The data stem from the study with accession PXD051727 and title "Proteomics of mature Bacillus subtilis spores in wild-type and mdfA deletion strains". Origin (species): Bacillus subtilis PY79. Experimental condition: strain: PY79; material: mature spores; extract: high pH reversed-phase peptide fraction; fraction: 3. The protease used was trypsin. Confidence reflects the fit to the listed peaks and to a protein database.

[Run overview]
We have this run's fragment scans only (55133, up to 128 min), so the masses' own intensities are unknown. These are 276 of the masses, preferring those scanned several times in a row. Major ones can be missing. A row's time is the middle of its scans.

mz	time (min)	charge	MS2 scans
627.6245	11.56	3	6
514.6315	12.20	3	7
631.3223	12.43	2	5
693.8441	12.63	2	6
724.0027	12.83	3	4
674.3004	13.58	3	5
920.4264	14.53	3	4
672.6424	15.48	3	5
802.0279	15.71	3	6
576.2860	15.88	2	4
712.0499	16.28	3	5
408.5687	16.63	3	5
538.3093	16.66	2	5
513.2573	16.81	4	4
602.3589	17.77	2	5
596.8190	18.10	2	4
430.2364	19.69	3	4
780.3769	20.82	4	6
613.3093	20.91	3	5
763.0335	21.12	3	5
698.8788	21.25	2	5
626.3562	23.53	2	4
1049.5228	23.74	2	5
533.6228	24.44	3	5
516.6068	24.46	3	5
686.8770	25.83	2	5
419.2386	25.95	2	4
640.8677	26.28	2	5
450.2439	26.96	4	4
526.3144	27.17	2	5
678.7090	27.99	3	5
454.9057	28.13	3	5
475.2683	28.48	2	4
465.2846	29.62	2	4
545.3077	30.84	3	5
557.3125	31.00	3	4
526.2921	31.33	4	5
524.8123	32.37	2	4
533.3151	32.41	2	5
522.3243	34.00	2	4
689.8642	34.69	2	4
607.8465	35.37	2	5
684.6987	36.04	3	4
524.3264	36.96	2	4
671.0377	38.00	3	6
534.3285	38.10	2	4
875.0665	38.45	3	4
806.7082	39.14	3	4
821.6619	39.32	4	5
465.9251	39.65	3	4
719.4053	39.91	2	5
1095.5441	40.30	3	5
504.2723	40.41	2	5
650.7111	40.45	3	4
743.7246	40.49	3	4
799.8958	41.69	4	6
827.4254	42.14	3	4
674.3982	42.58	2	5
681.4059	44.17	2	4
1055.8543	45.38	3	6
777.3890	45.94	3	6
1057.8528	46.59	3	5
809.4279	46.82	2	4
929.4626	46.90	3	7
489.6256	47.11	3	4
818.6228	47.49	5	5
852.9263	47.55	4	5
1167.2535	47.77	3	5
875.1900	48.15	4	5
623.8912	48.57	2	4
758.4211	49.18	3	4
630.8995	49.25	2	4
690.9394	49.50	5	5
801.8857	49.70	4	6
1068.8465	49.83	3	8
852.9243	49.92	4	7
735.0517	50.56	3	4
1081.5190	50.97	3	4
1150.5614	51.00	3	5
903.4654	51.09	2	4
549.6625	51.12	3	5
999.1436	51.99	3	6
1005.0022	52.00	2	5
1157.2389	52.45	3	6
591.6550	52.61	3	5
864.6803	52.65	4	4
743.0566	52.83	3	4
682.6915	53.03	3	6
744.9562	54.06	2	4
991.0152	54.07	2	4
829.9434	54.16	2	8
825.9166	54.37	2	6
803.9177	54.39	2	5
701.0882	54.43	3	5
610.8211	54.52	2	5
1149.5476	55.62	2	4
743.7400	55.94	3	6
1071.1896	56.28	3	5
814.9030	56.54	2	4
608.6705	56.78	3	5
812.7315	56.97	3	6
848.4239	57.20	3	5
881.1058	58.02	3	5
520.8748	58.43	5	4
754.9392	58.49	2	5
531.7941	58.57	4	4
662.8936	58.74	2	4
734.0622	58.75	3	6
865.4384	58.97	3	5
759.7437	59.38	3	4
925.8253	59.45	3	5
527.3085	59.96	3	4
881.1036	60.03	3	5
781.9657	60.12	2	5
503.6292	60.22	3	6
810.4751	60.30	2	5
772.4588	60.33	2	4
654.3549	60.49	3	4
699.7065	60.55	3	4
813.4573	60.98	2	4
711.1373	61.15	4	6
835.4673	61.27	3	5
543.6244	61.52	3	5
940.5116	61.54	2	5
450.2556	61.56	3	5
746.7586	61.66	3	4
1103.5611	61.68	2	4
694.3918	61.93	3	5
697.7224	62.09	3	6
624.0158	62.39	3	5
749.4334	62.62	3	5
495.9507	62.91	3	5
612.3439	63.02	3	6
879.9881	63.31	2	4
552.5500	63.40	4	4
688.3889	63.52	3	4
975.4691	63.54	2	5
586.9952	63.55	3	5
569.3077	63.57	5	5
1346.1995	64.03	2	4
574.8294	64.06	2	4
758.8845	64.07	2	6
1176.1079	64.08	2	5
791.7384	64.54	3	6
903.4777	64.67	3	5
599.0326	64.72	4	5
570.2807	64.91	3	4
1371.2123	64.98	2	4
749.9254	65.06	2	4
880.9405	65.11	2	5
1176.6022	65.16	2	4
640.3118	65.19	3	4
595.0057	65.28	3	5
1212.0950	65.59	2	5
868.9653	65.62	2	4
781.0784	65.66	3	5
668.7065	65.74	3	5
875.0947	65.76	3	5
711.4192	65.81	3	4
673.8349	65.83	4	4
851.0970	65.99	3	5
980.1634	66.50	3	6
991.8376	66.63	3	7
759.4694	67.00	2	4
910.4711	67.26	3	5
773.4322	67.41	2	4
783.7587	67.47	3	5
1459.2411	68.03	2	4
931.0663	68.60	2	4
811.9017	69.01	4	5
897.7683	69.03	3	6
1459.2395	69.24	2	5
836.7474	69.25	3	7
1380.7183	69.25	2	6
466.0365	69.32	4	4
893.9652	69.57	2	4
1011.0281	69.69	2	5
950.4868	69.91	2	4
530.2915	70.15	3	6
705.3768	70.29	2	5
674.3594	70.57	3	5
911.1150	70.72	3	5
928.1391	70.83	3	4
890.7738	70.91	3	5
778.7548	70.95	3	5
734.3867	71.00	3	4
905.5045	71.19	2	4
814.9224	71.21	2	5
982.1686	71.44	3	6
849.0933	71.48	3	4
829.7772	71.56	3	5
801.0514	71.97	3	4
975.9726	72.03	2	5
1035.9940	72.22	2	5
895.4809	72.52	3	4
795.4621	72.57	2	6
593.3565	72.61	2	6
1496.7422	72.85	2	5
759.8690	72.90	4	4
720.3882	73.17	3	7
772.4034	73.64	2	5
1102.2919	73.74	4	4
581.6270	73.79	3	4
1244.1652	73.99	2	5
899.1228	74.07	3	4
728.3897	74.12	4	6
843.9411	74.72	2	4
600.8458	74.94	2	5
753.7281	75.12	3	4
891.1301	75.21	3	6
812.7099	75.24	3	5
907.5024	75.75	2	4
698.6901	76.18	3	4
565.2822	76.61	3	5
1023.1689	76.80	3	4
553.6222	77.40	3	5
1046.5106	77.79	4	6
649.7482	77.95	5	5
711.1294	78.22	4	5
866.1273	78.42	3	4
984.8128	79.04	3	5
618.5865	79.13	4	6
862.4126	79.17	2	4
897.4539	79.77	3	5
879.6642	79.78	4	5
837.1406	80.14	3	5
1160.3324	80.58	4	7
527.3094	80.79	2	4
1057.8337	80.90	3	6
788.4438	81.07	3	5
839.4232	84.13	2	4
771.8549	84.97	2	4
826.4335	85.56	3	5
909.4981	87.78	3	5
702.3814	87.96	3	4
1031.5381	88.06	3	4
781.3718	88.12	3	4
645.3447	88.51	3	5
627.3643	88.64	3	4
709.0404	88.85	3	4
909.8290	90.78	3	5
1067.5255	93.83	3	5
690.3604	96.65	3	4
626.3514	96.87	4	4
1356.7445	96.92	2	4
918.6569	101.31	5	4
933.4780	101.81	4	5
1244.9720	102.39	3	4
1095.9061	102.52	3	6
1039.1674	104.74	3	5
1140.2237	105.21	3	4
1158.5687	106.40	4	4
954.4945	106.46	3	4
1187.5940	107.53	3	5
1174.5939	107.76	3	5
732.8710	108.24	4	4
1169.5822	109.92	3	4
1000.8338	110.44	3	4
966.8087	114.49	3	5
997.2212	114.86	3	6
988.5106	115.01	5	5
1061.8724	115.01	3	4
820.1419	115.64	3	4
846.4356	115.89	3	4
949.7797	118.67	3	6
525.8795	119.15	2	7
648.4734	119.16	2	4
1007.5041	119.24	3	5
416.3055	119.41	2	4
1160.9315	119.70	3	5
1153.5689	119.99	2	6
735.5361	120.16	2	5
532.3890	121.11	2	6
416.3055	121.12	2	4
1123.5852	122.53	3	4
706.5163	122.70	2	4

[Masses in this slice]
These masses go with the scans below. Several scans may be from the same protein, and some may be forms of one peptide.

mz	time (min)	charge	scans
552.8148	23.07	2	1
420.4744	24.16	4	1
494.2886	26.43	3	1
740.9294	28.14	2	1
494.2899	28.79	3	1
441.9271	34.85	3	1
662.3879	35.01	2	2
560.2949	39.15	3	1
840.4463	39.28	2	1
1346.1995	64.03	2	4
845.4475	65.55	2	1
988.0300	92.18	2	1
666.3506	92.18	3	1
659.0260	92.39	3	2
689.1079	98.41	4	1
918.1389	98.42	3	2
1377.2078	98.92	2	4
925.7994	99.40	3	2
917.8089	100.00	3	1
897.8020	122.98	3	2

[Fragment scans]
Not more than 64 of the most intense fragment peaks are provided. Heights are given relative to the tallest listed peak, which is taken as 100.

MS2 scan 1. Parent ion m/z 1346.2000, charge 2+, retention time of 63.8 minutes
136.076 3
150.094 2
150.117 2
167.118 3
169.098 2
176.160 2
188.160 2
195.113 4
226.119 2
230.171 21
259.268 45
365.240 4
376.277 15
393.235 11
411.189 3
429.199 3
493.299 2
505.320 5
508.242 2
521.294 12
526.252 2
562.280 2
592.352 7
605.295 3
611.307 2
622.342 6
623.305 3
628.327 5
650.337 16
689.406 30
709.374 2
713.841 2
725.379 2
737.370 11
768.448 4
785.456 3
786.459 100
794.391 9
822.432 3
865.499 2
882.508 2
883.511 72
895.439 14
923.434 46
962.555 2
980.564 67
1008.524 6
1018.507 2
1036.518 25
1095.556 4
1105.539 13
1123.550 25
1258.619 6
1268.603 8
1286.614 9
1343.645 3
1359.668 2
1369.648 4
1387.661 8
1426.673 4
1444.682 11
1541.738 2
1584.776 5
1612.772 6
Proposed peptide: [TMT6plex]-YQESGELSYTGPAVPPPPSEK[TMT6plex]
ID confidence: very strong, 99%
Peak annotations: 786.459 [y5] | 883.511 [y6] | 980.564 [y7] | 923.434 [b6] | 689.406 [y4] | 1036.518 [b7] | 1123.550 [b8] | 230.171 [whole tag] | 650.337 [b3] | 376.277 [y1] | 895.439 [a6] | 1105.539 [b8-H2O] | 521.294 [b2] | 393.235 [b1] | 1444.682 [b11] | 737.370 [b4] | 794.391 [b5] | 1286.614 [b9] | 1387.661 [b10] | 1268.603 [b9-H2O] | 592.352 [y3] | 1258.619 [a9] | 1612.772 [b13] | 622.342 [a3] | 1008.524 [a7] | 1584.776 [a13] | 505.320 [y2] | 1095.556 [a8] | 195.113 [int(PP)] | 1426.673 [b11-H2O] | 1369.648 [b10-H2O] | 768.448 [y5-H2O] | 365.240 [a1] | 136.076 [immonium Y] | 411.189 [int(PPSE)] | 605.295 [int(PPPPSE)] | 167.118 [int(PP-CO)] | 709.374 [a4] | 493.299 [a2] | 865.499 [y6-H2O] | 226.119 [int(GPA)] | 508.242 [int(PPPSE)] | 962.555 [y7-H2O] | 1541.738 [b12] | 169.098 [int(PA)] | 1018.507 [b7-H2O] | 1359.668 [a10]

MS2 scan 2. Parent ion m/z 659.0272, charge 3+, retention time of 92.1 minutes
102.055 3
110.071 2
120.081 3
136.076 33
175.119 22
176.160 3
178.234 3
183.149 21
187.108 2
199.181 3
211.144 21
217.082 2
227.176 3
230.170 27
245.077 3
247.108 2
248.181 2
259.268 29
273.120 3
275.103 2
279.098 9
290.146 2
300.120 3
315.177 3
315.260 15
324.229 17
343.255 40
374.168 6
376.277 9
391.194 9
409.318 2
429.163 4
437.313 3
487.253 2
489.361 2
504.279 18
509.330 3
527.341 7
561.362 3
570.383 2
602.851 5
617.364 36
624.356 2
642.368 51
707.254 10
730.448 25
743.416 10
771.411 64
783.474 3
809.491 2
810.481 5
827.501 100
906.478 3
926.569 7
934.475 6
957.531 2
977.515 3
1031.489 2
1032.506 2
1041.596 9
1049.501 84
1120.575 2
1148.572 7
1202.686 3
Proposed peptide: [TMT6plex]-LPSDEYDVPLLITDR
ID confidence: very strong, 99%
Peak annotations: 827.501 [y7] | 1049.501 [b7] | 771.411 [b5] | 642.368 [b4] | 343.255 [b1] | 617.364 [y5] | 136.076 [immonium Y] | 230.170 [whole tag] | 730.448 [y6] | 175.119 [y1] | 211.144 [int(PL)] | 183.149 [int(PL-CO)] | 504.279 [y4] | 324.229 [int(PLL)] | 315.260 [a1] | 707.254 [int(PSDEYD)] | 743.416 [a5] | 279.098 [int(YD)] | 391.194 [y3] | 1041.596 [y9] | 527.341 [b3] | 926.569 [y8] | 1148.572 [b8] | 934.475 [b6] | 374.168 [y3-NH3] | 810.481 [y7-NH3] | 429.163 [int(PSDE)] | 245.077 [int(DE)] | 300.120 [int(PSD)] | 102.055 [immonium E] | 509.330 [b3-H2O] | 273.120 [y2-NH3] | 199.181 [int(LL-CO)] | 906.478 [a6] | 227.176 [int(LL)] | 437.313 [int(PLLI)] | 487.253 [y4-NH3] | 809.491 [y7-H2O] | 290.146 [y2] | 217.082 [int(TD)] | 624.356 [b4-H2O] | 1120.575 [a8] | 1031.489 [b7-H2O]

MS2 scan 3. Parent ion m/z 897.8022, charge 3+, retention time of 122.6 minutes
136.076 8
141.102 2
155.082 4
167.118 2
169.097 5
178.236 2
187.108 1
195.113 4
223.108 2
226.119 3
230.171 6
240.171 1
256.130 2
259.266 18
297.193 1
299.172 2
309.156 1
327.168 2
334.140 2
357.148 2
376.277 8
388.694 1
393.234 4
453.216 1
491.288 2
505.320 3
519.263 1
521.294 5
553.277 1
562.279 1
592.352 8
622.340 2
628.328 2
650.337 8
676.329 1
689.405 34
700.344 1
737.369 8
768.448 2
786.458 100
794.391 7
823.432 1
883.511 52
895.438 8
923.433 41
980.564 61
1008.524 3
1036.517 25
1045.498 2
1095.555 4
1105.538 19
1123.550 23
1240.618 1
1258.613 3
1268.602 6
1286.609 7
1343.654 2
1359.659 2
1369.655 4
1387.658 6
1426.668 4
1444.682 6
Same neutral mass as scan 1, in a different charge state, but 59 min later. The peaks in common include scan 1's b11, y1, y2, y3, y4, y5, y6 and y7.
Proposed peptide: [TMT6plex]-YQESGELSYTGPAVPPPPSEK[TMT6plex]
ID confidence: very strong, 99%
Peak annotations: 786.458 [y5] | 980.564 [y7] | 883.511 [y6] | 923.433 [b6] | 689.405 [y4] | 1036.517 [b7] | 1123.550 [b8] | 1105.538 [b8-H2O] | 650.337 [b3] | 737.369 [b4] | 136.076 [immonium Y] | 895.438 [a6] | 592.352 [y3] | 376.277 [y1] | 794.391 [b5] | 1286.609 [b9] | 1268.602 [b9-H2O] | 230.171 [whole tag] | 1444.682 [b11] | 1387.658 [b10] | 521.294 [b2] | 169.097 [int(PA)] | 155.082 [int(GP)] | 195.113 [int(PP)] | 1095.555 [a8] | 1426.668 [b11-H2O] | 393.234 [b1] | 1369.655 [b10-H2O] | 226.119 [int(GPA)] | 505.320 [y2] | 1258.613 [a9] | 1008.524 [a7] | 141.102 [int(PA-CO)] | 167.118 [int(PP-CO)] | 256.130 [int(TGP)] | 327.168 [int(TGPA)] | 1359.659 [a10] | 768.448 [y5-H2O] | 622.340 [a3]

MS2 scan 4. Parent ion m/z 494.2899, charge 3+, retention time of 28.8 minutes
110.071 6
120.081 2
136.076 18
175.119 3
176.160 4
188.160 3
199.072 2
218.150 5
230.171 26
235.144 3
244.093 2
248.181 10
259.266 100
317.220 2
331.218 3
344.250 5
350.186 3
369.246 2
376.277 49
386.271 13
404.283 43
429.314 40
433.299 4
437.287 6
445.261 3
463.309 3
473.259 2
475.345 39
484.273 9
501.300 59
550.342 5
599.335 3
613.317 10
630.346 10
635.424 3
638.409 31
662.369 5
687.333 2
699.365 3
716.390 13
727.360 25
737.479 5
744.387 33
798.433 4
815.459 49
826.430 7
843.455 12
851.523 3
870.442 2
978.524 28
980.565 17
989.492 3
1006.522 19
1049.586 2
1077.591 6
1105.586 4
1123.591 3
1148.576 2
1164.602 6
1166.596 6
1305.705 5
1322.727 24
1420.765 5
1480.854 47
Proposed peptide: [TMT6plex]-RN[Deamidated]ENVYVK[TMT6plex]
ID confidence: very strong, 99%
Peak annotations: 501.300 [b2] | 815.459 [a5] | 376.277 [y1] | 1480.854 [p] | 475.345 [y2] | 744.387 [b4] | 638.409 [y3] | 978.524 [a6] | 230.171 [whole tag] | 727.360 [b4-NH3] | 1006.522 [b6] | 136.076 [immonium Y] | 980.565 [y6] | 716.390 [a4] | 386.271 [b1] | 843.455 [b5] | 630.346 [b3] | 613.317 [b3-NH3] | 484.273 [b2-NH3] | 826.430 [b5-NH3] | 1077.591 [y7-H2O] | 737.479 [y4] | 1105.586 [b7] | 851.523 [y5] | 989.492 [b6-NH3] | 244.093 [int(EN)] | 369.246 [y4^2]

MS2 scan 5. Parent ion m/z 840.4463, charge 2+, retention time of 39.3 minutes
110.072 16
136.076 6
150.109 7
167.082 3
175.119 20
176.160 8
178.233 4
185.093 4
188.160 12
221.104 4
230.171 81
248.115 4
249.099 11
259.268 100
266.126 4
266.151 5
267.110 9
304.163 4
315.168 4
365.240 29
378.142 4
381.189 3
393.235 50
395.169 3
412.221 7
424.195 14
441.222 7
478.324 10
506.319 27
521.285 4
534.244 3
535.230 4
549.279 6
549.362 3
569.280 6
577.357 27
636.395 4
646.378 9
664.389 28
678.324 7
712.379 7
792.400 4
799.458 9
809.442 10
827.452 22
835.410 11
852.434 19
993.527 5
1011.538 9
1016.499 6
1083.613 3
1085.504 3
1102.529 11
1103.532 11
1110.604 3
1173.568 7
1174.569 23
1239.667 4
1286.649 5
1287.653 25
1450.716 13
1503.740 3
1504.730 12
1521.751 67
Proposed peptide: [TMT6plex]-YLASYPSVQHER isolated at M+1
ID confidence: very strong, 99%
Peak annotations: 230.171 [whole tag] | 393.235 [b1] | 365.240 [a1] | 664.389 [b4] | 506.319 [b2] | 577.357 [b3] | 1287.653 [y11+i] | 1174.569 [y10+i] | 827.452 [b5] | 175.119 [y1] | 852.434 [y7] | 110.072 [immonium H] | 424.195 [y3-NH3] | 1103.532 [y9+i] | 835.410 [y7-NH3] | 249.099 [int(HE-H2O)] | 1102.529 [y9] | 478.324 [a2] | 809.442 [b5-H2O] | 799.458 [a5] | 646.378 [b4-H2O] | 1011.538 [b7] | 267.110 [int(HE)] | 1173.568 [y10] | 441.222 [y3] | 678.324 [int(PSVQHE)] | 412.221 [int(PSVQ)] | 136.076 [immonium Y] | 569.280 [y4] | 549.279 [int(PSVQH)] | 1286.649 [y11] | 993.527 [b7-H2O] | 185.093 [int(PS)] | 636.395 [a4] | 304.163 [y2] | 266.126 [int(QH)] | 315.168 [int(SVQ)] | 1085.504 [y9-NH3] | 395.169 [int(QHE)] | 1110.604 [b8] | 549.362 [a3] | 167.082 [int(PS-H2O)]

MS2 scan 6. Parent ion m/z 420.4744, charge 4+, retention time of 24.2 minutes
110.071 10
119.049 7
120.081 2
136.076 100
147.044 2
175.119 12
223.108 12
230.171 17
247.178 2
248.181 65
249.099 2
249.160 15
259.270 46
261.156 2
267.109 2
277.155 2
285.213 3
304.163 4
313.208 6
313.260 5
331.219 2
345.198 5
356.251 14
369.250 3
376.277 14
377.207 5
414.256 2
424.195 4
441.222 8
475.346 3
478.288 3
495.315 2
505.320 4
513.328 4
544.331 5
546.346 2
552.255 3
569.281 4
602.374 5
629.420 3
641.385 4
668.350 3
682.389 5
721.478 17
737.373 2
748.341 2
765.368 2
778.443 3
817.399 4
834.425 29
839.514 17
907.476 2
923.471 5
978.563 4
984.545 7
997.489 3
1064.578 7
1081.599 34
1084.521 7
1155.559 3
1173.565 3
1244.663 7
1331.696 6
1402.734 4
Proposed peptide: [TMT6plex]-YLASYPSVQHER
ID confidence: very strong, 99%
Peak annotations: 136.076 [immonium Y] | 834.425 [y7-H2O] | 230.171 [whole tag] | 175.119 [y1] | 110.071 [immonium H] | 441.222 [y3] | 1084.521 [y9-H2O] | 304.163 [y2] | 569.281 [y4] | 424.195 [y3-NH3] | 1173.565 [y10] | 1155.559 [y10-H2O] | 668.350 [y5] | 997.489 [y8-H2O] | 552.255 [y4-NH3] | 737.373 [y6-H2O]

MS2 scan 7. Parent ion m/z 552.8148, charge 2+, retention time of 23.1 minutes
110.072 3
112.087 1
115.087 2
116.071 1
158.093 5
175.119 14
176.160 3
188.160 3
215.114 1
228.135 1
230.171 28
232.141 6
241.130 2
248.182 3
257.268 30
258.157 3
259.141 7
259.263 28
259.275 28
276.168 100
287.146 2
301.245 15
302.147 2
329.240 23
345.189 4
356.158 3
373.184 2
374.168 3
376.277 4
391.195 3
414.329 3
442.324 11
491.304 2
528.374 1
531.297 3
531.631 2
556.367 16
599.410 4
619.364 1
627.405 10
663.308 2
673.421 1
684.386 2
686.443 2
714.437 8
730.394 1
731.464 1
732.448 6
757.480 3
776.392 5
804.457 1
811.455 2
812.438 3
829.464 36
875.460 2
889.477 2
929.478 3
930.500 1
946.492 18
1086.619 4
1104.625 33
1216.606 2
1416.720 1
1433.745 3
Proposed peptide: [TMT6plex]-VINASN[Deamidated]TR
ID confidence: very strong, 99%
Peak annotations: 276.168 [y2] | 829.464 [b6] | 1104.625 [p] | 230.171 [whole tag] | 329.240 [b1] | 556.367 [b3] | 301.245 [a1] | 175.119 [y1] | 442.324 [b2] | 627.405 [b4] | 714.437 [b5] | 259.141 [y2-NH3] | 776.392 [y7] | 158.093 [y1-NH3] | 599.410 [a4] | 258.157 [y2-H2O] | 391.195 [y3] | 812.438 [b6-NH3] | 414.329 [a2] | 374.168 [y3-NH3] | 686.443 [a5] | 373.184 [y3-H2O] | 663.308 [y6] | 811.455 [b6-H2O] | 528.374 [a3] | 228.135 [int(IN)] | 112.087 [immonium R-NH3]

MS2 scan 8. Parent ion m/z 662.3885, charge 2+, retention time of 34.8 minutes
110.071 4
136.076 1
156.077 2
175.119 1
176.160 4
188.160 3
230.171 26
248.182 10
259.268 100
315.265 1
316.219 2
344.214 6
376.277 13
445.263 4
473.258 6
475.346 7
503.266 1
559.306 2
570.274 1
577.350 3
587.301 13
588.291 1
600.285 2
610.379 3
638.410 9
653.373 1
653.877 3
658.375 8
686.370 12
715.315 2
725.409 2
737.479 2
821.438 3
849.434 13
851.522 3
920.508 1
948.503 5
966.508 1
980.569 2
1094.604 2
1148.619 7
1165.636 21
Compared with scan 4, this peptide measures about 157.09 Da lighter. Recurring here: scan 4's y1, y2, y3, y4, y5 and y6. Shifted by that mass: scan 4's b2 to 344.214 (b1 here), b3 to 473.258 (b2 here), b4 to 587.301 (b3 here), b5 to 686.370 (b4 here), b6 to 849.434 (b5 here).
Proposed peptide: [TMT6plex]-NENVYVK[TMT6plex]
ID confidence: very strong, 99%
Peak annotations: 230.171 [whole tag] | 849.434 [b5] | 376.277 [y1] | 587.301 [b3] | 686.370 [b4] | 638.410 [y3] | 658.375 [a4] | 475.346 [y2] | 473.258 [b2] | 344.214 [b1] | 948.503 [b6] | 445.263 [a2] | 653.877 [p-NH3^2] | 821.438 [a5] | 851.522 [y5] | 737.479 [y4] | 316.219 [a1] | 559.306 [a3] | 980.569 [y6] | 136.076 [immonium Y] | 920.508 [a6] | 570.274 [b3-NH3]

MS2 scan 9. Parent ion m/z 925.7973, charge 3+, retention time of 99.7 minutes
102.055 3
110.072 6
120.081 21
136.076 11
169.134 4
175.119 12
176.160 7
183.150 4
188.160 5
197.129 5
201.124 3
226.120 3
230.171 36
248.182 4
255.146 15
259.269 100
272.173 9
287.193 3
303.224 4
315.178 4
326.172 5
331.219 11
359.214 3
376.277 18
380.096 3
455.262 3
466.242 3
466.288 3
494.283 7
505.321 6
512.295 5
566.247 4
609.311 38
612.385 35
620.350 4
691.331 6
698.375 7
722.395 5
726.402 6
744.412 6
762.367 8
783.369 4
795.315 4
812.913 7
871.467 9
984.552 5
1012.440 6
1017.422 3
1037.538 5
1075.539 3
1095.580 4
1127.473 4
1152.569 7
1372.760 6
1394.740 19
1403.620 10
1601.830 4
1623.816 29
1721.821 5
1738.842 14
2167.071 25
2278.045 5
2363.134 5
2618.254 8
Proposed peptide: [TMT6plex]-TYNLSLDNGGDFIQIGSDGGLLPR + an aluminium ion in place of three protons (+23.958 Da) (site open)
ID confidence: weak, 40%
Peak annotations: 230.171 [whole tag] | 612.385 [y6] | 120.081 [immonium F] | 255.146 [y2-NH3] | 175.119 [y1] | 136.076 [immonium Y] | 331.219 [b1] | 1403.620 [b11] | 871.467 [y9] | 272.173 [y2] | 494.283 [b2] | 1372.760 [y13] | 2278.045 [b20] | 984.552 [y10] | 1095.580 [y11-NH3] | 1601.830 [y16] | 303.224 [a1] | 466.288 [a2] | 1075.539 [y21-H2O^2]

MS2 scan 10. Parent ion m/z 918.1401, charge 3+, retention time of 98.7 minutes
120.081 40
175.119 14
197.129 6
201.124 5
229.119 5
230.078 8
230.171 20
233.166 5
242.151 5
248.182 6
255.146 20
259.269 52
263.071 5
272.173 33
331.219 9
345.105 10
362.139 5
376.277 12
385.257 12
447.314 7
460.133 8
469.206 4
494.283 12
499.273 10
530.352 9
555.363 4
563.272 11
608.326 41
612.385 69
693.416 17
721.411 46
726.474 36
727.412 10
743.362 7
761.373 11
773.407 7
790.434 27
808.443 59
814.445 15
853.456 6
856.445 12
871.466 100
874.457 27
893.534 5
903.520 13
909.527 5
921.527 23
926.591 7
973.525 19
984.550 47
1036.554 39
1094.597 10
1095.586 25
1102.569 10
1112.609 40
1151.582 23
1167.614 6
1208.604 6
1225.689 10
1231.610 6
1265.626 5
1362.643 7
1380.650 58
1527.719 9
Proposed peptide: [TMT6plex]-TYNLSLDN[Deamidated]GGDFIQIGSDGGLLPR
ID confidence: very strong, 99%
Peak annotations: 871.466 [y9] | 612.385 [y6] | 808.443 [b5] | 1380.650 [b11] | 984.550 [y10] | 721.411 [b4] | 608.326 [b3] | 120.081 [immonium F] | 1112.609 [y11] | 1036.554 [b7] | 272.173 [y2] | 790.434 [b5-H2O] | 1095.586 [y11-NH3] | 921.527 [b6] | 1151.582 [b8] | 230.171 [whole tag] | 255.146 [y2-NH3] | 693.416 [a4] | 814.445 [y8] | 175.119 [y1] | 903.520 [b6-H2O] | 385.257 [y3] | 494.283 [b2] | 1094.597 [y11-H2O] | 345.105 [int(DN[Deamidated]GG)] | 727.412 [y7] | 1225.689 [y12] | 331.219 [b1] | 1527.719 [b12] | 230.078 [int(N[Deamidated]GG)] | 1362.643 [b11-H2O] | 853.456 [y9-H2O] | 1208.604 [b9] | 242.151 [int(IQ)] | 893.534 [a6] | 229.119 [int(LD)] | 1265.626 [b10] | 201.124 [int(LS)] | 555.363 [y5]

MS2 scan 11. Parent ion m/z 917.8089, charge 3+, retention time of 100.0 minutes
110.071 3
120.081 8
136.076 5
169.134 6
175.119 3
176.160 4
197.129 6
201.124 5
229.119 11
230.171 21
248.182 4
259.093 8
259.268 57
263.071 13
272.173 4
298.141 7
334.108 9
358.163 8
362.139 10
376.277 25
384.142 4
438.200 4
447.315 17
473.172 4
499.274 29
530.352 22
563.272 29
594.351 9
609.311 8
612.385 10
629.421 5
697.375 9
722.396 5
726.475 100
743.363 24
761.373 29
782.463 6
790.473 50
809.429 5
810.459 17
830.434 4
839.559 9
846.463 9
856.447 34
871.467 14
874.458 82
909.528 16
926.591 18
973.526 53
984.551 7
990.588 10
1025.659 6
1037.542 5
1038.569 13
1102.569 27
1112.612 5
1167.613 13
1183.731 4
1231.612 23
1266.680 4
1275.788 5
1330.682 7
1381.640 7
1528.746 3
Relative to scan 10, this peptide measures about 0.99 Da lighter. The peaks in common include scan 10's y1, y2, y6, y9, y10 and y11.
Proposed peptide: [TMT6plex]-TYNLSLDNGGDFIQIGSDGGLLPR
ID confidence: strong, 90%
Peak annotations: 230.171 [whole tag] | 871.467 [y9] | 612.385 [y6] | 120.081 [immonium F] | 984.551 [y10] | 136.076 [immonium Y] | 1112.612 [y11] | 272.173 [y2] | 175.119 [y1]

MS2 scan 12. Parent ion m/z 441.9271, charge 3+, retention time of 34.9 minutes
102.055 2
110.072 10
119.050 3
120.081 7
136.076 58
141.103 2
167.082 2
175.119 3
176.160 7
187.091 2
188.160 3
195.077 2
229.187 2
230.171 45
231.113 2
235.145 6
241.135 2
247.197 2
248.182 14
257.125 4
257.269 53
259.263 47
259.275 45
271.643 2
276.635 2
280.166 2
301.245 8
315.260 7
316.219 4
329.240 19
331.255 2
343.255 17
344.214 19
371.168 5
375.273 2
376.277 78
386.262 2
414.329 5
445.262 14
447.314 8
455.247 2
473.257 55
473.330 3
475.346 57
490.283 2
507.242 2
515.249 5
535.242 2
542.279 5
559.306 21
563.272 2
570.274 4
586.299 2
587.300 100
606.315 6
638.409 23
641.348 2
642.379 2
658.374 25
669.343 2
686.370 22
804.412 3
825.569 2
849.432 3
The same neutral mass as scan 8, in a different charge state and at about the same time. Recurring here: that scan's b1, b2, b3, b4, b5, y1, y2 and y3.
Proposed peptide: [TMT6plex]-NENVYVK[TMT6plex]
ID confidence: very strong, 98%
Peak annotations: 587.300 [b3] | 376.277 [y1] | 136.076 [immonium Y] | 475.346 [y2] | 473.257 [b2] | 230.171 [whole tag] | 658.374 [a4] | 638.409 [y3] | 686.370 [b4] | 559.306 [a3] | 344.214 [b1] | 445.262 [a2] | 316.219 [a1] | 570.274 [b3-NH3] | 849.432 [b5] | 455.247 [b2-H2O] | 102.055 [immonium E] | 669.343 [b4-NH3]

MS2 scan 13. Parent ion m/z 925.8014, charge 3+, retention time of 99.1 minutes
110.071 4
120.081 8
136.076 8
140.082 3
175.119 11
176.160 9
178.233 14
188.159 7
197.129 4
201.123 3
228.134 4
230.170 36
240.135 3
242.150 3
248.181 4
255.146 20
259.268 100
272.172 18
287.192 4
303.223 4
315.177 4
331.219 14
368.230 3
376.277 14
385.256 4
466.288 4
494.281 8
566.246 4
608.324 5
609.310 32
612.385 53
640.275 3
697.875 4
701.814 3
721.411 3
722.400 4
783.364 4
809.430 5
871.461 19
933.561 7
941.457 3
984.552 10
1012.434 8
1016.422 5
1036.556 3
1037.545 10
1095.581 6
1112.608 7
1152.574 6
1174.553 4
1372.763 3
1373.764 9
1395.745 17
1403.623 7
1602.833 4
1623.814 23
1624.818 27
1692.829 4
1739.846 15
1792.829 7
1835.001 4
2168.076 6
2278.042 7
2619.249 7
Compared with scan 11, this peptide measures about 23.98 Da heavier. Recurring here: scan 11's y1, y2, y6, y9, y10 and y11.
Proposed peptide: [TMT6plex]-TYNLSLDNGGDFIQIGSDGGLLPR with an aluminium ion in place of three protons (+23.958 Da); the site is not settled
ID confidence: strong, 90%
Peak annotations: 612.385 [y6] | 230.170 [whole tag] | 255.146 [y2-NH3] | 871.461 [y9] | 272.172 [y2] | 1739.846 [y17] | 331.219 [b1] | 175.119 [y1] | 984.552 [y10] | 494.281 [b2] | 120.081 [immonium F] | 136.076 [immonium Y] | 1112.608 [y11] | 2278.042 [b20] | 1403.623 [b11] | 2168.076 [y21] | 1095.581 [y11-NH3] | 608.324 [b3] | 228.134 [int(GGL)] | 466.288 [a2] | 385.256 [y3] | 303.223 [a1] | 721.411 [b4] | 368.230 [y3-NH3] | 1036.556 [b7] | 1372.763 [y13]

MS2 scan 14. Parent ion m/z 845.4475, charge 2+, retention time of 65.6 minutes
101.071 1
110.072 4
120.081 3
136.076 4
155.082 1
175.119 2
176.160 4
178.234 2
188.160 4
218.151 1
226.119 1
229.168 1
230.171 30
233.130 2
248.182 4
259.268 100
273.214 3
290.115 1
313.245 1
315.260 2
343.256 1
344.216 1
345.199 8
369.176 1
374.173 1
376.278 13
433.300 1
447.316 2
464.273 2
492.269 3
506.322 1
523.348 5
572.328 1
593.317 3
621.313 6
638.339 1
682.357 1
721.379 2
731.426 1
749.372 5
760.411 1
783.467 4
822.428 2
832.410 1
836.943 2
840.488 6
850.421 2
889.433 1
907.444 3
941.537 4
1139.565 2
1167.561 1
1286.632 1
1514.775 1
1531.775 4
Proposed peptide: [TMT6plex]-DFEQTGPYFK[TMT6plex]
ID confidence: very strong, 99%
Peak annotations: 230.171 [whole tag] | 376.278 [y1] | 345.199 [b1] | 840.488 [y5] | 621.313 [b3] | 523.348 [y2] | 749.372 [b4] | 136.076 [immonium Y] | 783.467 [y4] | 941.537 [y6] | 907.444 [b6] | 492.269 [b2] | 593.317 [a3] | 120.081 [immonium F] | 464.273 [a2] | 721.379 [a4] | 850.421 [b5] | 822.428 [a5] | 1139.565 [a8] | 836.943 [p-NH3^2] | 1167.561 [b8] | 832.410 [b5-H2O] | 506.322 [y2-NH3] | 101.071 [immonium Q] | 889.433 [b6-H2O]

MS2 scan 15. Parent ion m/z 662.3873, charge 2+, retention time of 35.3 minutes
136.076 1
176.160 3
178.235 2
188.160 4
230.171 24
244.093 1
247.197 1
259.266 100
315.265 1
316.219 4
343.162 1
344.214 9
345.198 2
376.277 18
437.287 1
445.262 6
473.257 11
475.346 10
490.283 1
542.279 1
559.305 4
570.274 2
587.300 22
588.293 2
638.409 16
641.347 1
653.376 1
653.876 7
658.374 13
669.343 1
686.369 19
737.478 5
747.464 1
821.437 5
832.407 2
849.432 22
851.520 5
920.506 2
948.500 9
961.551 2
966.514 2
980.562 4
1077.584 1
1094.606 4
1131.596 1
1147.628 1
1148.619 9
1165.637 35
The same neutral mass as scan 12, at another charge and at about the same time. The peaks in common include scan 12's b1, b2, b3, b4, b5, y1, y2 and y3.
Proposed peptide: [TMT6plex]-NENVYVK[TMT6plex]
ID confidence: very strong, 99%
Peak annotations: 230.171 [whole tag] | 587.300 [b3] | 849.432 [b5] | 686.369 [b4] | 376.277 [y1] | 638.409 [y3] | 658.374 [a4] | 473.257 [b2] | 475.346 [y2] | 948.500 [b6] | 344.214 [b1] | 653.876 [p-NH3^2] | 445.262 [a2] | 851.520 [y5] | 737.478 [y4] | 821.437 [a5] | 980.562 [y6] | 316.219 [a1] | 559.305 [a3] | 570.274 [b3-NH3] | 920.506 [a6] | 832.407 [b5-NH3] | 244.093 [int(EN)] | 136.076 [immonium Y] | 343.162 [int(ENV)] | 669.343 [b4-NH3]

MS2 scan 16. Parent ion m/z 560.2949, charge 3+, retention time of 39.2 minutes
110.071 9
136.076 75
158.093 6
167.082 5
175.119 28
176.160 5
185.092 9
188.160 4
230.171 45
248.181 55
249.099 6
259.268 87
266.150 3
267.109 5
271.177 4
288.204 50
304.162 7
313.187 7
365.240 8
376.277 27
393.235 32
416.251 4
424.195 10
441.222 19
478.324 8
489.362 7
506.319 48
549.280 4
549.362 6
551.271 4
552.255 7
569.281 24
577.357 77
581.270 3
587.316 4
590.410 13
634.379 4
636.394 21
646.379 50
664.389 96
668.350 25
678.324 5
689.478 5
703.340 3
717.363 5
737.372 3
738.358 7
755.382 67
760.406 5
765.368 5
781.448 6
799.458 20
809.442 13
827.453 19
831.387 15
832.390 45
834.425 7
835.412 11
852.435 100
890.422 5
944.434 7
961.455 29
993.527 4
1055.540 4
Same neutral mass as scan 6, in a different charge state, but 15 min later. Shared peaks include scan 6's y1, y2, y3, y4 and y5.
Proposed peptide: [TMT6plex]-YLASYPSVQHER
ID confidence: very strong, 99%
Peak annotations: 852.435 [y7] | 664.389 [b4] | 577.357 [b3] | 136.076 [immonium Y] | 755.382 [y6] | 646.379 [b4-H2O] | 506.319 [b2] | 230.171 [whole tag] | 393.235 [b1] | 175.119 [y1] | 668.350 [y5] | 569.281 [y4] | 636.394 [a4] | 799.458 [a5] | 827.453 [b5] | 441.222 [y3] | 809.442 [b5-H2O] | 835.412 [y7-NH3] | 424.195 [y3-NH3] | 110.071 [immonium H] | 185.092 [int(PS)] | 478.324 [a2] | 365.240 [a1] | 738.358 [y6-NH3] | 834.425 [y7-H2O] | 552.255 [y4-NH3] | 304.162 [y2] | 549.362 [a3] | 249.099 [int(HE-H2O)] | 158.093 [y1-NH3] | 678.324 [int(PSVQHE)] | 267.109 [int(HE)] | 167.082 [int(PS-H2O)] | 551.271 [y4-H2O] | 993.527 [b7-H2O] | 549.280 [int(PSVQH)] | 737.372 [y6-H2O]

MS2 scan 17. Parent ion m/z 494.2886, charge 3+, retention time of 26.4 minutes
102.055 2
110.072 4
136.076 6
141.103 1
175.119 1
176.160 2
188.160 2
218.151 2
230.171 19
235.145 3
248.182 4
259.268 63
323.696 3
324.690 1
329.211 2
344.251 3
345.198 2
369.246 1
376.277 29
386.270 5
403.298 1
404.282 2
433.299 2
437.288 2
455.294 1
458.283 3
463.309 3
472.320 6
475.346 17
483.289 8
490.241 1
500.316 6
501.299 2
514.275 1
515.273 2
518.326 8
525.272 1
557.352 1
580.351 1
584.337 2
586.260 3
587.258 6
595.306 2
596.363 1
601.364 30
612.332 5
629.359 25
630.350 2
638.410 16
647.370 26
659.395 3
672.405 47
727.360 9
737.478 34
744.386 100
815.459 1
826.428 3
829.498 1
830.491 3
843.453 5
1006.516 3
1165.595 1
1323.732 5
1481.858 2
Same precursor as scan 4, but 2 min earlier. A modification may sit on another residue here, which would move the fragments between the two sites. Recurring here: scan 4's b4, b5, b6, y1, y2, y3, y4 and y4^2.
Proposed peptide: [TMT6plex]-RNEN[Deamidated]VYVK[TMT6plex]
ID confidence: very strong, 98%
Peak annotations: 744.386 [b4] | 737.478 [y4] | 601.364 [a3] | 376.277 [y1] | 629.359 [b3] | 230.171 [whole tag] | 475.346 [y2] | 638.410 [y3] | 727.360 [b4-NH3] | 483.289 [b2-NH3] | 136.076 [immonium Y] | 500.316 [b2] | 472.320 [a2] | 843.453 [b5] | 612.332 [b3-NH3] | 386.270 [b1] | 1006.516 [b6] | 826.428 [b5-NH3] | 102.055 [immonium E] | 369.246 [y4^2] | 815.459 [a5]

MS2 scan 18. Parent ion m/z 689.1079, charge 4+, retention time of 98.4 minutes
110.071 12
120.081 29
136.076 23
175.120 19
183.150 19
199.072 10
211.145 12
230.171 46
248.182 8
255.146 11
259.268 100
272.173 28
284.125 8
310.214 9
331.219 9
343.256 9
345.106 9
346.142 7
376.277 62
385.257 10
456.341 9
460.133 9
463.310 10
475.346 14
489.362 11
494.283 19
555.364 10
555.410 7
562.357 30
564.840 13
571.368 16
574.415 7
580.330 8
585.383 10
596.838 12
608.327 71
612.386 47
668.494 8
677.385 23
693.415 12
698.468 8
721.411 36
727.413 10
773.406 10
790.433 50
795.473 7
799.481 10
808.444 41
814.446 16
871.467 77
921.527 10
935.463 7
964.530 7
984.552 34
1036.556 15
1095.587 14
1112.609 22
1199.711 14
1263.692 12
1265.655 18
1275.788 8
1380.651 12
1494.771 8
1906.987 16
Proposed peptide: [TMT6plex]-TYNLSLDN[Deamidated]GGDFIQIGSDGGLLPR isolated at M+1
ID confidence: strong, 85%
Peak annotations: 871.467 [y9] | 608.327 [b3] | 790.433 [b5-H2O] | 612.386 [y6] | 230.171 [whole tag] | 808.444 [b5] | 721.411 [b4] | 984.552 [y10] | 120.081 [immonium F] | 272.173 [y2] | 136.076 [immonium Y] | 1112.609 [y11] | 175.120 [y1] | 494.283 [b2] | 183.150 [int(LP-CO)] | 814.446 [y8] | 1036.556 [b7] | 1095.587 [y11-NH3] | 1380.651 [b11] | 693.415 [a4] | 211.145 [int(LP)] | 255.146 [y2-NH3] | 921.527 [b6] | 727.413 [y7] | 555.364 [y5] | 385.257 [y3] | 345.106 [int(DN[Deamidated]GG)] | 331.219 [b1] | 580.330 [a3]

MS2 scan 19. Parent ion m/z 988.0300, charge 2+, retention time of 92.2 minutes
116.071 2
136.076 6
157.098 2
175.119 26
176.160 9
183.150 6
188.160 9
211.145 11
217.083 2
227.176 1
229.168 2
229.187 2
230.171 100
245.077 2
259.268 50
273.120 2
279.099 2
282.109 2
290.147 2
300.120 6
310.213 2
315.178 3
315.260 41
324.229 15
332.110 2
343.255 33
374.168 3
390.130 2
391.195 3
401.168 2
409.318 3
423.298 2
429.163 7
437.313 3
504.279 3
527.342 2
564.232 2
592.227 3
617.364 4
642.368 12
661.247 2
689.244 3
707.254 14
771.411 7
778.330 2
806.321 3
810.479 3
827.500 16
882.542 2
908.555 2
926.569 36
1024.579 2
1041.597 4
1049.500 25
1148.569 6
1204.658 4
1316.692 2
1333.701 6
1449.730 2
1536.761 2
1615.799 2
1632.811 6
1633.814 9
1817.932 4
Same neutral mass as scan 2, at another charge and at about the same time. Recurring here: scan 2's y1, y2, y3, y4, y5, y7, y8 and y9.
Proposed peptide: [TMT6plex]-LPSDEYDVPLLITDR
ID confidence: very strong, 99%
Peak annotations: 230.171 [whole tag] | 315.260 [a1] | 926.569 [y8] | 343.255 [b1] | 175.119 [y1] | 1049.500 [b7] | 827.500 [y7] | 324.229 [int(PLL)] | 707.254 [int(PSDEYD)] | 642.368 [b4] | 211.145 [int(PL)] | 1633.814 [y14+i] | 429.163 [int(PSDE)] | 771.411 [b5] | 1632.811 [y14] | 1333.701 [y11] | 1148.569 [b8] | 183.150 [int(PL-CO)] | 136.076 [immonium Y] | 300.120 [int(PSD)] | 1041.597 [y9] | 617.364 [y5] | 1204.658 [y10] | 437.313 [int(PLLI)] | 592.227 [int(PSDEY)] | 810.479 [y7-NH3] | 374.168 [y3-NH3] | 504.279 [y4] | 391.195 [y3] | 423.298 [int(VPLL)] | 908.555 [y8-H2O] | 273.120 [y2-NH3] | 279.099 [int(YD)] | 1024.579 [y9-NH3] | 290.147 [y2] | 245.077 [int(DE)] | 332.110 [int(SDE)] | 217.083 [int(TD)] | 1615.799 [y14-NH3] | 527.342 [b3] | 310.213 [int(VPL)] | 282.109 [int(PSD-H2O)] | 227.176 [int(LL)]

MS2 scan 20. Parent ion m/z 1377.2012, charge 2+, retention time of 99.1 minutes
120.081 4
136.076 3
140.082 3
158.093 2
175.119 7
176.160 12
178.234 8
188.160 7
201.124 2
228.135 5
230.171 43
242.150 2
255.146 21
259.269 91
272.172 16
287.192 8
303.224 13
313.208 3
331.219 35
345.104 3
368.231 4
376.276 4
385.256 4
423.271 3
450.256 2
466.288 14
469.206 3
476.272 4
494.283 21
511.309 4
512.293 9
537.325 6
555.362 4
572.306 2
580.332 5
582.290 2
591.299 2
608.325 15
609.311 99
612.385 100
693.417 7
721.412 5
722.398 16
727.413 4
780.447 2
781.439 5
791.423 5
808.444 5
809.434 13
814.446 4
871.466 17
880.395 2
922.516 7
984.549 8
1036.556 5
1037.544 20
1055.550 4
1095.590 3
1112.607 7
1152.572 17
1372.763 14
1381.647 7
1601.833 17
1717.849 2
Relative to scan 10, the neutral mass is about 0.99 Da heavier. Shared peaks include scan 10's y3, y5, y6, y7, y8, y9, y10 and y11. Moved by the same mass: scan 10's b3 to 609.311, b4 to 722.398, b5 to 809.434, b6 to 922.516, b7 to 1037.544.
Proposed peptide: [TMT6plex]-TYN[Deamidated]LSLDN[Deamidated]GGDFIQIGSDGGLLPR
ID confidence: strong, 95%
Peak annotations: 612.385 [y6] | 609.311 [b3] | 230.171 [whole tag] | 331.219 [b1] | 255.146 [y2-NH3] | 494.283 [b2] | 1037.544 [b7] | 1601.833 [y16] | 871.466 [y9] | 1152.572 [b8] | 722.398 [b4] | 272.172 [y2] | 466.288 [a2] | 1372.763 [y13] | 303.224 [a1] | 809.434 [b5] | 984.549 [y10] | 1381.647 [b11] | 175.119 [y1] | 1112.607 [y11] | 922.516 [b6] | 228.135 [int(GGL)] | 791.423 [b5-H2O] | 727.413 [y7] | 385.256 [y3] | 120.081 [immonium F] | 814.446 [y8] | 555.362 [y5] | 476.272 [b2-H2O] | 368.231 [y3-NH3] | 136.076 [immonium Y] | 345.104 [int(DN[Deamidated]GG)] | 1095.590 [y11-NH3] | 591.299 [b3-H2O] | 158.093 [y1-NH3] | 201.124 [int(LS)] | 242.150 [int(IQ)]

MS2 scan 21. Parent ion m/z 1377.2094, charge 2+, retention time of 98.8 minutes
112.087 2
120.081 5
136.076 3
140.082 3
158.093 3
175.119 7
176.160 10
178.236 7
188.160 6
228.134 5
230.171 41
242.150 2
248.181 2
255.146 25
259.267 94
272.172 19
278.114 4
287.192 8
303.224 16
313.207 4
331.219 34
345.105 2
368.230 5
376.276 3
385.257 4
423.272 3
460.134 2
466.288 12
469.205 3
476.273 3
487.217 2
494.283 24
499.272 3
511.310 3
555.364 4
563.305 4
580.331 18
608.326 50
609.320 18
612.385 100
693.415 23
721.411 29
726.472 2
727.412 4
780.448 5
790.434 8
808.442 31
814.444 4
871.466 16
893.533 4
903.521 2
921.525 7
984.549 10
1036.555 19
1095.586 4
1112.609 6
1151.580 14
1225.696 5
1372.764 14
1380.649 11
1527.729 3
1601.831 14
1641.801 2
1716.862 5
Proposed peptide: [TMT6plex]-TYNLSLDN[Deamidated]GGDFIQIGSDGGLLPR isolated at M+1
ID confidence: strong, 90%
Peak annotations: 612.385 [y6] | 608.326 [b3] | 230.171 [whole tag] | 331.219 [b1] | 808.442 [b5] | 721.411 [b4] | 255.146 [y2-NH3] | 494.283 [b2] | 693.415 [a4] | 1036.555 [b7] | 272.172 [y2] | 580.331 [a3] | 303.224 [a1] | 871.466 [y9] | 1601.831 [y16] | 1372.764 [y13] | 1151.580 [b8] | 466.288 [a2] | 1380.649 [b11] | 984.549 [y10] | 790.434 [b5-H2O] | 921.525 [b6] | 175.119 [y1] | 1112.609 [y11] | 1716.862 [y17] | 228.134 [int(NL)] | 120.081 [immonium F] | 368.230 [y3-NH3] | 1225.696 [y12] | 780.448 [a5] | 1095.586 [y11-NH3] | 893.533 [a6] | 385.257 [y3] | 727.412 [y7] | 278.114 [int(YN)] | 814.444 [y8] | 555.364 [y5] | 158.093 [y1-NH3] | 476.273 [b2-H2O] | 136.076 [immonium Y] | 1527.729 [b12] | 345.105 [int(DN[Deamidated]GG)] | 903.521 [b6-H2O] | 112.087 [immonium R-NH3] | 242.150 [int(IQ)]

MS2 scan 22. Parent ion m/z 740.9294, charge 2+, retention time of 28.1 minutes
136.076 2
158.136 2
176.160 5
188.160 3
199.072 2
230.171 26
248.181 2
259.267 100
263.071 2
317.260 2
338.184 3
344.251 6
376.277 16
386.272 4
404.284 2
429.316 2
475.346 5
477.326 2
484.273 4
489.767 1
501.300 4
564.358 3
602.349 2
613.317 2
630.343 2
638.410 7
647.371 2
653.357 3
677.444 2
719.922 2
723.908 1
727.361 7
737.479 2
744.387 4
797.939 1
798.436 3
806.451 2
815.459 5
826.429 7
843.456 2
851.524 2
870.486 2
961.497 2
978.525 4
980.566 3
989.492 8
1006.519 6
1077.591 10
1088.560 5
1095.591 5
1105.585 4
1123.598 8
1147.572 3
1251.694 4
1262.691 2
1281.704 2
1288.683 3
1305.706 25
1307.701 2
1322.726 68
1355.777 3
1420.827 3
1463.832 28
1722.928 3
The same neutral mass as scan 17, at another charge, but 2 min later. A modification may sit on another residue here, which would move the fragments between the two sites. Recurring here: scan 17's b1, b4, b5, b6, y1, y2, y3 and y4.
Proposed peptide: [TMT6plex]-RN[Deamidated]ENVYVK[TMT6plex]
ID confidence: very strong, 99%
Peak annotations: 230.171 [whole tag] | 376.277 [y1] | 1077.591 [y7-H2O] | 989.492 [b6-NH3] | 826.429 [b5-NH3] | 727.361 [b4-NH3] | 638.410 [y3] | 1006.519 [b6] | 1095.591 [y7] | 475.346 [y2] | 815.459 [a5] | 1088.560 [b7-NH3] | 501.300 [b2] | 744.387 [b4] | 484.273 [b2-NH3] | 386.272 [b1] | 978.525 [a6] | 1105.585 [b7] | 980.566 [y6] | 630.343 [b3] | 843.456 [b5] | 613.317 [b3-NH3] | 851.524 [y5] | 737.479 [y4] | 602.349 [a3] | 136.076 [immonium Y]

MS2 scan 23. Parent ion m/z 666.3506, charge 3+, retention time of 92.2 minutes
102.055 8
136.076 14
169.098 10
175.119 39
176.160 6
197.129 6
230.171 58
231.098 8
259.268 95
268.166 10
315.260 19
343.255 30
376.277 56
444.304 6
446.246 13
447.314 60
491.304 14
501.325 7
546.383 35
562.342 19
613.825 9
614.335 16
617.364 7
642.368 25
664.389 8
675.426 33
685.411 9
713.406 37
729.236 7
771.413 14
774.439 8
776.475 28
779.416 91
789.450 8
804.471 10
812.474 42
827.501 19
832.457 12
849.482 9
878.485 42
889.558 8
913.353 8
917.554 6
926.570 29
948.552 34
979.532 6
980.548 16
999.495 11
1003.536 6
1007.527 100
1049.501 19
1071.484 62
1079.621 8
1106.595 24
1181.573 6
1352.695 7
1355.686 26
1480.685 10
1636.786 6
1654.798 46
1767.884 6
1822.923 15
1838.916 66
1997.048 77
Relative to scan 2, the neutral mass is about 21.97 Da heavier. The peaks in common include that scan's b1, b4, b5, y1, y5, y7 and y8. Moved by the same mass: that scan's b7 to 1071.484.
Proposed peptide: [TMT6plex]-LPSDEYDVPLLITDR plus a sodium ion in place of a proton (+21.982 Da), site not determined
ID confidence: strong, 90%
Peak annotations: 1997.048 [p] | 1071.484 [b7] | 230.171 [whole tag] | 1654.798 [y14] | 175.119 [y1] | 343.255 [b1] | 926.570 [y8] | 1355.686 [y11] | 642.368 [b4] | 827.501 [y7] | 315.260 [a1] | 1822.923 [b14] | 771.413 [b5] | 136.076 [immonium Y] | 613.825 [y10^2] | 102.055 [immonium E] | 729.236 [int(PSDEYD[Cation:Na])] | 617.364 [y5] | 1636.786 [y14-H2O]

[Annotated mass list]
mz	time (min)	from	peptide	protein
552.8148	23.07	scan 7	[TMT6plex]-VINASN[Deamidated]TR	cotA
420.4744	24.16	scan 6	[TMT6plex]-YLASYPSVQHER	cotA
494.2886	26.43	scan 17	[TMT6plex]-RNEN[Deamidated]VYVK[TMT6plex]	cotA
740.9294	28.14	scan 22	[TMT6plex]-RN[Deamidated]ENVYVK[TMT6plex]	cotA
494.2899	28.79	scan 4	[TMT6plex]-RN[Deamidated]ENVYVK[TMT6plex]	cotA
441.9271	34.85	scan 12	[TMT6plex]-NENVYVK[TMT6plex]	cotA
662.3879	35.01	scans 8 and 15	[TMT6plex]-NENVYVK[TMT6plex]	cotA
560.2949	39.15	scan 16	[TMT6plex]-YLASYPSVQHER	cotA
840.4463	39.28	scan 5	[TMT6plex]-YLASYPSVQHER isolated at M+1	cotA
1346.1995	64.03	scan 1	[TMT6plex]-YQESGELSYTGPAVPPPPSEK[TMT6plex]	cotA
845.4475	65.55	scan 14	[TMT6plex]-DFEQTGPYFK[TMT6plex]	cotA
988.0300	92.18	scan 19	[TMT6plex]-LPSDEYDVPLLITDR	cotA
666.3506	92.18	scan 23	[TMT6plex]-LPSDEYDVPLLITDR + a sodium ion in place of a proton (+21.982 Da) (site open)	cotA
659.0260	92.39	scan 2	[TMT6plex]-LPSDEYDVPLLITDR	cotA
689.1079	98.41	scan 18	[TMT6plex]-TYNLSLDN[Deamidated]GGDFIQIGSDGGLLPR isolated at M+1	cotA
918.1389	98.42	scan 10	[TMT6plex]-TYNLSLDN[Deamidated]GGDFIQIGSDGGLLPR	cotA
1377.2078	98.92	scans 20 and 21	[TMT6plex]-TYN[Deamidated]LSLDN[Deamidated]GGDFIQIGSDGGLLPR	cotA
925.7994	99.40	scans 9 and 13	[TMT6plex]-TYNLSLDNGGDFIQIGSDGGLLPR with an aluminium ion in place of three protons (+23.958 Da) (unlocalised)	cotA
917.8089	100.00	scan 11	[TMT6plex]-TYNLSLDNGGDFIQIGSDGGLLPR	cotA
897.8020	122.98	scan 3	[TMT6plex]-YQESGELSYTGPAVPPPPSEK[TMT6plex]	cotA

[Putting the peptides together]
- Scans 1, 2, 3, 4, 5, 6, 7, 8, 10, 11, 12, 13, 14, 15, 16, 17, 18, 19, 20, 21, 22 and 23: 8 peptides of Laccase (cotA, P07788). These scans cover residues 64-71, 126-135, 184-198, 254-285, 354-365 and 441-461 of its 513 residues. Scan 9 may belong here too.